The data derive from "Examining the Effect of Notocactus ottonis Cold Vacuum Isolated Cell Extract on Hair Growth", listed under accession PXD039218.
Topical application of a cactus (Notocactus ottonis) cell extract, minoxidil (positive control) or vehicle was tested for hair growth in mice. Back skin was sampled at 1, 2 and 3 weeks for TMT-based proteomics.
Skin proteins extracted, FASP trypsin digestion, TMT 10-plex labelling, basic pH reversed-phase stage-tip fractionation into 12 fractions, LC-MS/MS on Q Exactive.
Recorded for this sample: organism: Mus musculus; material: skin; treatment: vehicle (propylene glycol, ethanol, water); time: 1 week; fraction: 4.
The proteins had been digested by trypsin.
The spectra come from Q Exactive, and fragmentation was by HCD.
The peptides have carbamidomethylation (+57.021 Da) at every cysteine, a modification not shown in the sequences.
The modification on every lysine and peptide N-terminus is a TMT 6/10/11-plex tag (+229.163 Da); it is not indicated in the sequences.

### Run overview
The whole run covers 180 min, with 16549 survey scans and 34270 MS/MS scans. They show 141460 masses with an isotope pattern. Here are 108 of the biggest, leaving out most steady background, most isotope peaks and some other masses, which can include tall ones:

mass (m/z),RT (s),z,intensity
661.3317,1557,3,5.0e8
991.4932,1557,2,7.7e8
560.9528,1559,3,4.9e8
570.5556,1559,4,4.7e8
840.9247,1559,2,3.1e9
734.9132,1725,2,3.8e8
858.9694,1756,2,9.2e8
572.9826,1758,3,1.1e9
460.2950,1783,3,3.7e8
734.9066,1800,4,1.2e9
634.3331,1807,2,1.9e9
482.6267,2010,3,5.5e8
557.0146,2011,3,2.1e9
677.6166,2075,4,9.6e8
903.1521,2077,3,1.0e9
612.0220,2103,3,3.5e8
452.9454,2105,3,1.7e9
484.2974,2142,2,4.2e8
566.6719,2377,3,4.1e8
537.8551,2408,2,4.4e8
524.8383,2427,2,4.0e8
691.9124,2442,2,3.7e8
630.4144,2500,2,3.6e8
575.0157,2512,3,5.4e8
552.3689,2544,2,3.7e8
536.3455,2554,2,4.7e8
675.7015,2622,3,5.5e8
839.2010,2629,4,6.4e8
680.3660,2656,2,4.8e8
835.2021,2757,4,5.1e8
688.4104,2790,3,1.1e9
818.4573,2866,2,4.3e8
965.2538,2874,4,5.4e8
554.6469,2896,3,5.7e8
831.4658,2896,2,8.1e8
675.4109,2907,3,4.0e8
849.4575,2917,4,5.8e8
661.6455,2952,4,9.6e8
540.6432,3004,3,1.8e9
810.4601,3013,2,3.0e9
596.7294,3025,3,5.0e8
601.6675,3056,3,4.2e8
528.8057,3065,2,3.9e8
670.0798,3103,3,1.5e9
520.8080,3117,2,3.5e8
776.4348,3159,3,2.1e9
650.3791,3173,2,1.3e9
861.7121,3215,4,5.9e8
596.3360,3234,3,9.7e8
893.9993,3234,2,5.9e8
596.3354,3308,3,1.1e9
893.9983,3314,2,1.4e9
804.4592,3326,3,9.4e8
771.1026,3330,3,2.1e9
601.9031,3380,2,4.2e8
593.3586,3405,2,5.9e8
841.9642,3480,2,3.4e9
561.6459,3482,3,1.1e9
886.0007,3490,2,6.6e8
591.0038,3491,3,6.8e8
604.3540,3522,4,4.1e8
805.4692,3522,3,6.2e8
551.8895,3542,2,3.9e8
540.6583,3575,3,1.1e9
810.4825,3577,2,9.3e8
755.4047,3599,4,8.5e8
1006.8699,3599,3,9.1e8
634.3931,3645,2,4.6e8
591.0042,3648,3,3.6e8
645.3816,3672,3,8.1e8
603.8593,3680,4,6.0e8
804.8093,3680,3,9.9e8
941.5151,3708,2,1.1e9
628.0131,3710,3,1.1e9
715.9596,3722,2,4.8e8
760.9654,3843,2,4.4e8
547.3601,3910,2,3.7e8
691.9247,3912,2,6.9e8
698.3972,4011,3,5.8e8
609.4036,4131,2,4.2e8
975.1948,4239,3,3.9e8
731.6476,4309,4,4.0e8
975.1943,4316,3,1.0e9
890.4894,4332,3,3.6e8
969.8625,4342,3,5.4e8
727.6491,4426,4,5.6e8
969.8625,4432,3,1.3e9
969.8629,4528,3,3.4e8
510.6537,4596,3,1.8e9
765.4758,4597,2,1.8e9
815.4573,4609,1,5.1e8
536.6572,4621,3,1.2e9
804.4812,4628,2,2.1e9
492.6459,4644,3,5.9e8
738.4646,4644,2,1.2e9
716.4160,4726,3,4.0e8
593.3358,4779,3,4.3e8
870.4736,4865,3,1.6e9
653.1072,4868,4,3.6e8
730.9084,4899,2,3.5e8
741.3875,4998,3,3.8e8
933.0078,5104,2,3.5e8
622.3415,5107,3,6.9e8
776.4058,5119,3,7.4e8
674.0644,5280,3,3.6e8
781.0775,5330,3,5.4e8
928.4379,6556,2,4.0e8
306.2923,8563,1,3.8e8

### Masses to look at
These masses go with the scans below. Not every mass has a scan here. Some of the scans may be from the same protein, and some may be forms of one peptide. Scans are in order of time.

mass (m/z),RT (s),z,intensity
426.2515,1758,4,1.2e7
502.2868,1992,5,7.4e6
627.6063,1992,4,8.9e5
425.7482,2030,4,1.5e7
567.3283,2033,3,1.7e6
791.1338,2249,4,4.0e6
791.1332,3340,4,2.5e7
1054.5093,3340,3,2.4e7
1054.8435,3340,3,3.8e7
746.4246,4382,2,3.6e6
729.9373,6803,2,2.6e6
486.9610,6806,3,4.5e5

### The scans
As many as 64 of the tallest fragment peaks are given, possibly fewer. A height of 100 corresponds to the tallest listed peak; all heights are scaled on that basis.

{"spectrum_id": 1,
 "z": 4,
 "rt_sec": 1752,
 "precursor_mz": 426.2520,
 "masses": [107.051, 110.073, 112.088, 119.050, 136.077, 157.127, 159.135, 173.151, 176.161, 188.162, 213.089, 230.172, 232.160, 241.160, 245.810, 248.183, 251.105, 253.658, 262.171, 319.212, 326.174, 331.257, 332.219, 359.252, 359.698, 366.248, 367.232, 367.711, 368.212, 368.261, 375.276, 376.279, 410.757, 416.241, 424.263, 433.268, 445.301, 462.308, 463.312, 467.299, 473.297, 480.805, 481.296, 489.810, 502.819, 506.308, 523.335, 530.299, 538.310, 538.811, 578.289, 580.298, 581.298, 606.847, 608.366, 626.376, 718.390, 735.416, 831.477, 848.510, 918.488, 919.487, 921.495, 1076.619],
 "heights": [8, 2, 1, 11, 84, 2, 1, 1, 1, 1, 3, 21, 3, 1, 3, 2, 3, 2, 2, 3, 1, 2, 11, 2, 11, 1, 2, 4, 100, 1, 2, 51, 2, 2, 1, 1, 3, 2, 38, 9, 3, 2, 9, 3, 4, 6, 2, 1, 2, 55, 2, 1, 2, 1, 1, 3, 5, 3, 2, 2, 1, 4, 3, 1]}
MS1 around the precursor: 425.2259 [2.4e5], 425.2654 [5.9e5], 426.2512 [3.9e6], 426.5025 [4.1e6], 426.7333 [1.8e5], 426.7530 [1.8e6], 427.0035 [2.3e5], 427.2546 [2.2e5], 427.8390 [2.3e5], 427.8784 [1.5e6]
Plausible peptides:
  HRPDLIDYSK (prob. 99%)
Peak assignments: 368.212 [b4++] | 136.077 [immonium Y] | 538.811 [b7++] | 376.279 [y1] | 463.312 [y2] | 230.172 [cleaved tag] | 359.698 [b4-NH3++] | 481.296 [b6++] | 506.308 [b2-NH3] | 718.390 [b4-NH3] | 213.089 [int PD] | 251.105 [int YS] | 735.416 [b4] | 245.810 [b4+++] | 626.376 [y3] | 445.301 [y2-H2O] | 232.160 [y2++] | 262.171 [b2++] | 253.658 [b2-NH3++] | 416.241 [b5-NH3++] | 367.232 [b1] | 359.252 [y1-NH3] | 110.073 [immonium H] | 831.477 [b5-NH3] | 848.510 [b5] | 523.335 [b2] | 326.174 [int PDL] | 112.088 [immonium R-NH3] | 608.366 [y3-H2O] | 530.299 [b7-NH3++] | 1076.619 [b7]

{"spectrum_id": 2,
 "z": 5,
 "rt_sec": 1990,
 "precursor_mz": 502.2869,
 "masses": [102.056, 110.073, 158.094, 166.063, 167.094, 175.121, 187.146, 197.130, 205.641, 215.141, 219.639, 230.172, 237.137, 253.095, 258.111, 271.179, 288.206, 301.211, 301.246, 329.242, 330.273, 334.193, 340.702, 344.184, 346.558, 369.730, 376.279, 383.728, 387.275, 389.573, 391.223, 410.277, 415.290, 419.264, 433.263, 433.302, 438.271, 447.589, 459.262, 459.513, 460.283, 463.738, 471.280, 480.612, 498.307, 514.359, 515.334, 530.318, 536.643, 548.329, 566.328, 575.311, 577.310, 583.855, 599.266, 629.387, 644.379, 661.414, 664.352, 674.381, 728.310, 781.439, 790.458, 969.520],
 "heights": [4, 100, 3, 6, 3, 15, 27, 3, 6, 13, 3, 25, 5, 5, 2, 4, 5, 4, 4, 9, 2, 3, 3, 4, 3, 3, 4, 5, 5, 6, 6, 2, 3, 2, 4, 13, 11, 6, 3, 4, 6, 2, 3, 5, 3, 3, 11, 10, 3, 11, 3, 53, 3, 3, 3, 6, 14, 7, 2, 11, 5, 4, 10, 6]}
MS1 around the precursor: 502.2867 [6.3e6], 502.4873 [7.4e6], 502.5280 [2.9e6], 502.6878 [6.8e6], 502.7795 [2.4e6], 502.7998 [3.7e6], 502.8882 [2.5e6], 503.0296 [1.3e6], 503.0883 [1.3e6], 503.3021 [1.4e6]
Plausible peptides:
  VMDVHDGKVVSTHEQVLR (prob. 99%)
Peak assignments: 110.073 [immonium H] | 575.311 [b3] | 230.172 [cleaved tag] | 175.121 [y1] | 644.379 [y5] | 515.334 [y4] | 674.381 [b4] | 530.318 [int DGK] | 329.242 [b1] | 447.589 [b8+++] | 969.520 [y8] | 629.387 [int DGKV] | 391.223 [y6++] | 460.283 [b2] | 237.137 [int VH] | 387.275 [y3] | 288.206 [y2] | 253.095 [int HD] | 480.612 [b9+++] | 301.246 [a1] | 102.056 [immonium E] | 781.439 [y6] | 271.179 [y2-NH3] | 415.290 [int GK] | 498.307 [y4-NH3] | 158.094 [y1-NH3] | 514.359 [int GKV] | 566.328 [y13+++] | 463.738 [b6++] | 258.111 [int EQ]

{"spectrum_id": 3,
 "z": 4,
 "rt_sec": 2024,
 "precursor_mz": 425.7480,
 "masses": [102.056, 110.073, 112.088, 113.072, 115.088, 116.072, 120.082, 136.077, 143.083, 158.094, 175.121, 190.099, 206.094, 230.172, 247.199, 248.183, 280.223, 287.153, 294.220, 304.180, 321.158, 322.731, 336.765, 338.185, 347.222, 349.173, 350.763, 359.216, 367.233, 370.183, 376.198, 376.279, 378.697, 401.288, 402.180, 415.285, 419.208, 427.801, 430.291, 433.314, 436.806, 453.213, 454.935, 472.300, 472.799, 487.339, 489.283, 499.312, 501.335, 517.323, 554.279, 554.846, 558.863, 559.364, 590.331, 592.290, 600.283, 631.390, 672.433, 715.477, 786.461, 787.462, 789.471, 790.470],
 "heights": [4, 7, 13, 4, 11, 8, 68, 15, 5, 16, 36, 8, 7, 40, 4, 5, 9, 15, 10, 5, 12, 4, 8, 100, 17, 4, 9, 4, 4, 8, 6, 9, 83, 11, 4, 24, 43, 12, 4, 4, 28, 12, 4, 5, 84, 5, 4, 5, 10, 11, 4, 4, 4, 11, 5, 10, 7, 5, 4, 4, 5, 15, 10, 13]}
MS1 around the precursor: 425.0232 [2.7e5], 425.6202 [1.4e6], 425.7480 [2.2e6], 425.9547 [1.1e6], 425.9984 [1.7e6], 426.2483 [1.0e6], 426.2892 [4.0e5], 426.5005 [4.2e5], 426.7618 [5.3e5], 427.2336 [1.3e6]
Plausible peptides:
  KLEDFRDYR (prob. 99%)
Peak assignments: 338.185 [y2] | 472.799 [b4++] | 378.697 [y5++] | 120.082 [immonium F] | 419.208 [int DFR] | 230.172 [cleaved tag] | 175.121 [y1] | 415.285 [b3++] | 158.094 [y1-NH3] | 136.077 [immonium Y] | 112.088 [immonium R-NH3] | 321.158 [y2-NH3] | 453.213 [y3] | 294.220 [b1++] | 592.290 [y4-NH3] | 350.763 [b2++] | 370.183 [y5-NH3++] | 304.180 [int FR] | 454.935 [b7+++] | 102.056 [immonium E]

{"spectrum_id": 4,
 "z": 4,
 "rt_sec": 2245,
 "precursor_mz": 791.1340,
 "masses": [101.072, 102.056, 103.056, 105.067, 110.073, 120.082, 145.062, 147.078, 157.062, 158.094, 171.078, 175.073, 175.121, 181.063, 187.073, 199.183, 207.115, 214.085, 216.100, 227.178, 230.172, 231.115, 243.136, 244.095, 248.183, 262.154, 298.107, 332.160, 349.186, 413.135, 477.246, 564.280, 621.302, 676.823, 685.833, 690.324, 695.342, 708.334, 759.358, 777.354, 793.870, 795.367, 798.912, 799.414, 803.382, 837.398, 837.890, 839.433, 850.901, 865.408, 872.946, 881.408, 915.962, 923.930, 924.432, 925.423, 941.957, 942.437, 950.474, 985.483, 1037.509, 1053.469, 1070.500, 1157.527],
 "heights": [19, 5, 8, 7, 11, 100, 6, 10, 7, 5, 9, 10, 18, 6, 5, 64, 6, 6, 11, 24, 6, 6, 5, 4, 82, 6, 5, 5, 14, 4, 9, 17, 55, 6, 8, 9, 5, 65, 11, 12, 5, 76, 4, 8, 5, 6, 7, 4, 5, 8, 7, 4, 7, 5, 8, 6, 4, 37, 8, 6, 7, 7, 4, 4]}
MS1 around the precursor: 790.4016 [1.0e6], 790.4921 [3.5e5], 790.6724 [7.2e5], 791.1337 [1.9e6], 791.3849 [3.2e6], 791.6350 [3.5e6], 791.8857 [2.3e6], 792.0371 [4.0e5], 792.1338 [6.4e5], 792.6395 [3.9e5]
Plausible peptides:
  LLEGEDAHLSSSQFSSSSQFSSGSQSSR (prob. 99%)
Peak assignments: 120.082 [immonium F] | 795.367 [y8] | 708.334 [y7] | 621.302 [y6] | 942.437 [y9] | 101.072 [immonium Q] | 175.121 [y1] | 564.280 [y5] | 349.186 [y3] | 777.354 [y8-H2O] | 216.100 [int SQ] | 110.073 [immonium H] | 759.358 [y22+++] | 147.078 [int SS-CO] | 175.073 [int SS] | 690.324 [y7-H2O] | 477.246 [y4] | 924.432 [y9-H2O] | 950.474 [b16-H2O++] | 799.414 [b13++ isotope] | 915.962 [b15++] | 1053.469 [y10-NH3] | 1037.509 [b18-H2O++] | 157.062 [int SS-H2O] | 145.062 [int SG] | 230.172 [cleaved tag] | 262.154 [y2] | 158.094 [y1-NH3] | 243.136 [int LE] | 332.160 [y3-NH3] | 187.073 [int EG] | 102.056 [immonium E] | 1070.500 [y10] | 1157.527 [y11] | 798.912 [b13++]

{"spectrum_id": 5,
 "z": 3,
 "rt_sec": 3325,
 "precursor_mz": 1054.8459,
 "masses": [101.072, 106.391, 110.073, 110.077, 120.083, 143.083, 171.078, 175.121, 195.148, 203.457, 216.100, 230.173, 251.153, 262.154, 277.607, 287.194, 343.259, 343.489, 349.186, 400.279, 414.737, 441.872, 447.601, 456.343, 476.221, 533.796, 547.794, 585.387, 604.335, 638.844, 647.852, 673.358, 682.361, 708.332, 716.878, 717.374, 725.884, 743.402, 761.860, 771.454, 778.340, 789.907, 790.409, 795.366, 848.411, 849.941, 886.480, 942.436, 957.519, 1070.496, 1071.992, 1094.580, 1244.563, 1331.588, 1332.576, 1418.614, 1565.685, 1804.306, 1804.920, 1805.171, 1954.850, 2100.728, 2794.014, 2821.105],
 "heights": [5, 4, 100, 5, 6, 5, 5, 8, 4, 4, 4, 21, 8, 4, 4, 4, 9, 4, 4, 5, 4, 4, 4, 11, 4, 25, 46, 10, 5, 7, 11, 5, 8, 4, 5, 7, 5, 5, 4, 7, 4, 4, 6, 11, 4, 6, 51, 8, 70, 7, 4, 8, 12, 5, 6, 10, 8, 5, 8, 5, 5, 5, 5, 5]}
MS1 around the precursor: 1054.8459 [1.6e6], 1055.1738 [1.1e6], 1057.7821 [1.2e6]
Plausible peptides:
  LLEGEDAHLSSSQFSSSSQFSSGSQSSR as its M+1 isotope (prob. 99%)
Peak assignments: 110.073 [immonium H] | 957.519 [b7] | 886.480 [b6] | 547.794 [b8++] | 230.173 [cleaved tag] | 1244.563 [y12] | 795.366 [y8] | 647.852 [b10++] | 456.343 [b2] | 585.387 [b3] | 343.259 [b1] | 251.153 [int HL] | 682.361 [b11-H2O++] | 175.121 [y1] | 942.436 [y9] | 1565.685 [y15] | 1094.580 [b8] | 638.844 [b10-H2O++] | 771.454 [b5] | 1070.496 [y10] | 790.409 [b13-NH3++] | 120.083 [immonium F] | 725.884 [b12-H2O++] | 1331.588 [y13] | 604.335 [b9++] | 101.072 [immonium Q] | 1954.850 [y19] | 708.332 [y7] | 349.186 [y3] | 789.907 [b13-H2O++] | 778.340 [y8-NH3] | 216.100 [int SQ] | 262.154 [y2]

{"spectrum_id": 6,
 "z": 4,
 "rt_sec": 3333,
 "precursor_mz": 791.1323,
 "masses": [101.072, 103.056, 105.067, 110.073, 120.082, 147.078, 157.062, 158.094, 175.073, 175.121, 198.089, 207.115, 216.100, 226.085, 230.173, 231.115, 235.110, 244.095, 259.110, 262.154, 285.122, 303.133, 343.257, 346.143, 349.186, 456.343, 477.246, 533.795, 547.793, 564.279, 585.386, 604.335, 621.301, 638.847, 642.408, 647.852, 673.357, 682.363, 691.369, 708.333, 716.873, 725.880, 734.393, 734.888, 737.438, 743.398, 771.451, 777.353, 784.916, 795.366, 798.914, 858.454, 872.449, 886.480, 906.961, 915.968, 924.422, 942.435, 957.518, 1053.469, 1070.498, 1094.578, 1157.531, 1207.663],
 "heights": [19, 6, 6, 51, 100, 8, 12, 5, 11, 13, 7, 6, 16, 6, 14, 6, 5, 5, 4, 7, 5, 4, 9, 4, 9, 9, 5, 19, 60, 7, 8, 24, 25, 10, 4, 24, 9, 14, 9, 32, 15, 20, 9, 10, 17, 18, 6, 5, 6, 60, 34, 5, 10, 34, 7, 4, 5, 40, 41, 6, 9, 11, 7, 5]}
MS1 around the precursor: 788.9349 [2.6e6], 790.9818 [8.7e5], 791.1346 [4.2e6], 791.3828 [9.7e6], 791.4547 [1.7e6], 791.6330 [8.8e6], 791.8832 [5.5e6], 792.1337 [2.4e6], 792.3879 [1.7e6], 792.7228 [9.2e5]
The same precursor as scan 4, but 18 min later. Shared peaks include scan 4's y4, y5, y6, y7, y8, y9, y10 and y11.
Plausible peptides:
  LLEGEDAHLSSSQFSSSSQFSSGSQSSR (prob. 99%)
Peak assignments: 120.082 [immonium F] | 547.793 [b8++] | 795.366 [y8] | 110.073 [immonium H] | 957.518 [b7] | 942.435 [y9] | 798.914 [b13++] | 886.480 [b6] | 708.333 [y7] | 621.301 [y6] | 604.335 [b9++] | 647.852 [b10++] | 725.880 [b12-H2O++] | 101.072 [immonium Q] | 216.100 [int SQ] | 682.363 [b11-H2O++] | 230.173 [cleaved tag] | 175.121 [y1] | 157.062 [int SS-H2O] | 175.073 [int SS] | 1094.578 [b8] | 872.449 [b14++] | 734.888 [b12++] | 638.847 [b10-H2O++] | 343.257 [b1] | 456.343 [b2] | 691.369 [b11++] | 1070.498 [y10] | 349.186 [y3] | 585.386 [b3] | 147.078 [int SS-CO] | 906.961 [b15-H2O++] | 198.089 [int SQ-H2O] | 1157.531 [y11] | 262.154 [y2] | 564.279 [y5] | 207.115 [int FS-CO] | 1053.469 [y10-NH3] | 771.451 [b5] | 477.246 [y4] | 235.110 [int FS] | 924.422 [y9-H2O] | 1207.663 [b9] | 158.094 [y1-NH3] | 777.353 [y8-H2O] | 285.122 [int SSQ-H2O] | 303.133 [int SSQ] | 642.408 [b4] | 915.968 [b15++]

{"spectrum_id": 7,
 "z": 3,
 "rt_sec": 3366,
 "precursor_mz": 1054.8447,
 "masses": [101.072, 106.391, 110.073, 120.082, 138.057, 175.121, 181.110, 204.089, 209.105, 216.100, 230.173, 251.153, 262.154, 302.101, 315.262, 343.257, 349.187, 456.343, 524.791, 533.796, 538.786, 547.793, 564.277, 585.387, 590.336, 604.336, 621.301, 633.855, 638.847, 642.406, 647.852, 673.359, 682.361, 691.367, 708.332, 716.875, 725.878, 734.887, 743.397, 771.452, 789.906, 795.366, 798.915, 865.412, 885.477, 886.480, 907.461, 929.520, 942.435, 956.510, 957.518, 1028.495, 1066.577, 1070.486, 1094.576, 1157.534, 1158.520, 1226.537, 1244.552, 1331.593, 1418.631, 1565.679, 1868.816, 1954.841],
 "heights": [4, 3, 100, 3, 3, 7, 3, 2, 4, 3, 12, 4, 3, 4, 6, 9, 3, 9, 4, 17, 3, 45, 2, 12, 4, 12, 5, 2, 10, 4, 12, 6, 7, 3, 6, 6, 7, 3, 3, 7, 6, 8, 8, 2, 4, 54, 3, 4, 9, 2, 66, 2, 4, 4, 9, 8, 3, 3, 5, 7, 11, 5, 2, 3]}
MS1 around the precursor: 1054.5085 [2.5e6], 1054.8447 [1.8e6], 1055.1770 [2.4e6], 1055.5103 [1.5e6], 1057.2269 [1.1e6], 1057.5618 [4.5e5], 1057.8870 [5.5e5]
Plausible peptides:
  LLEGEDAHLSSSQFSSSSQFSSGSQSSR as its M+1 isotope (prob. 99%)
Peak assignments: 110.073 [immonium H] | 957.518 [b7] | 886.480 [b6] | 547.793 [b8++] | 230.173 [cleaved tag] | 604.336 [b9++] | 585.387 [b3] | 647.852 [b10++] | 1418.631 [y14] | 638.847 [b10-H2O++] | 942.435 [y9] | 343.257 [b1] | 1094.576 [b8] | 456.343 [b2] | 798.915 [b13++] | 795.366 [y8] | 1157.534 [y11] | 725.878 [b12-H2O++] | 1331.593 [y13] | 682.361 [b11-H2O++] | 175.121 [y1] | 771.452 [b5] | 789.906 [b13-H2O++] | 708.332 [y7] | 315.262 [a1] | 1244.552 [y12] | 621.301 [y6] | 209.105 [int AH] | 251.153 [int HL] | 1070.486 [y10] | 101.072 [immonium Q] | 642.406 [b4] | 1066.577 [a8] | 929.520 [a7] | 302.101 [int GED] | 907.461 [b15-NH3++] | 1954.841 [y19] | 120.082 [immonium F] | 349.187 [y3] | 538.786 [b8-H2O++] | 216.100 [int SQ] | 181.110 [int AH-CO] | 691.367 [b11++] | 262.154 [y2] | 734.887 [b12++] | 564.277 [y5]

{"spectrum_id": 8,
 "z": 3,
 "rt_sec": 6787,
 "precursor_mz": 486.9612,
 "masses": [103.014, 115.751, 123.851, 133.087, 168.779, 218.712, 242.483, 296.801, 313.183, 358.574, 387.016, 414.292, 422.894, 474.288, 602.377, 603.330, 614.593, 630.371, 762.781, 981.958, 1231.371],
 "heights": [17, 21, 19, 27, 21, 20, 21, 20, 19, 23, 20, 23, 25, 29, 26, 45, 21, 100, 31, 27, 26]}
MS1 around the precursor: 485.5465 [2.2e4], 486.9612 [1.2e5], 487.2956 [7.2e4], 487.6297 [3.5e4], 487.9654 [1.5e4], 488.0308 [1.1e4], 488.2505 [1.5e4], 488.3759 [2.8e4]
Plausible peptides:
  LASELLEWIR (prob. 90%)
Peak assignments: 630.371 [b4] | 603.330 [y4] | 474.288 [y3] | 414.292 [b2]

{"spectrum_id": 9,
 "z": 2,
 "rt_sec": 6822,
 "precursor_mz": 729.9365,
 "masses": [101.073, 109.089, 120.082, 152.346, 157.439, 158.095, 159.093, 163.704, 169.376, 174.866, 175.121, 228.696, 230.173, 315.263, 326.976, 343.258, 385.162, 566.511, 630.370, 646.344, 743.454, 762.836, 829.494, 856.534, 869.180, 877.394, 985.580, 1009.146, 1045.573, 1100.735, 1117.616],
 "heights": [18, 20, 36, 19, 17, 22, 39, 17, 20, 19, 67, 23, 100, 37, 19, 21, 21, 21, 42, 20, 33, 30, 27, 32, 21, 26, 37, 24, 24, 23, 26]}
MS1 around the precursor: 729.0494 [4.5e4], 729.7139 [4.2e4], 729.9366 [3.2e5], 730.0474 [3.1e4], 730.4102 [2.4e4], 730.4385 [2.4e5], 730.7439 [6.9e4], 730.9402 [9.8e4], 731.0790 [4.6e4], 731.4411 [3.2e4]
Plausible peptides:
  LASELLEWIR (prob. 99%)
Peak assignments: 230.173 [cleaved tag] | 175.121 [y1] | 630.370 [b4] | 159.093 [immonium W] | 315.263 [a1] | 985.580 [b7] | 743.454 [b5] | 856.534 [b6] | 829.494 [y6] | 1045.573 [y8] | 158.095 [y1-NH3] | 343.258 [b1]

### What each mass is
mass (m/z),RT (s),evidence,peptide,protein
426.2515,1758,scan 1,HRPDLIDYSK,Actn2
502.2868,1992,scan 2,VMDVHDGKVVSTHEQVLR,Krt14 (or a close relative)
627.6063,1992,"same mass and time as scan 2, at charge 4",VMDVHDGKVVSTHEQVLR,Krt14 (or a close relative)
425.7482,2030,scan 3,KLEDFRDYR,Actn2 (or a close relative)
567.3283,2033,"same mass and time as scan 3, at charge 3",KLEDFRDYR,Actn2 (or a close relative)
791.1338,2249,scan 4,LLEGEDAHLSSSQFSSSSQFSSGSQSSR,Krt14 (or a close relative)
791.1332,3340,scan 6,LLEGEDAHLSSSQFSSSSQFSSGSQSSR,Krt14 (or a close relative)
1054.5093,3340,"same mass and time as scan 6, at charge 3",LLEGEDAHLSSSQFSSSSQFSSGSQSSR,Krt14 (or a close relative)
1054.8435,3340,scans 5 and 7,LLEGEDAHLSSSQFSSSSQFSSGSQSSR as its M+1 isotope,Krt14 (or a close relative)
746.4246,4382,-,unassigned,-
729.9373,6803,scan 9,LASELLEWIR,Actn2 (or a close relative)
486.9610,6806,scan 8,LASELLEWIR,Actn2 (or a close relative)

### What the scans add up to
- Scans 1, 3, 8 and 9: 3 peptides of Alpha-actinin-2 (Actn2, Q9JI91, Mus musculus). These scans cover residues 193-202, 289-298 and 319-327 of its 894 residues. 2 of the peptides could also come from a close relative.
- Scans 2, 4, 5, 6 and 7: 2 peptides of Keratin, type I cytoskeletal 14 (Krt14, Q61781, Mus musculus). These scans cover residues 424-451 and 464-481 of its 484 residues.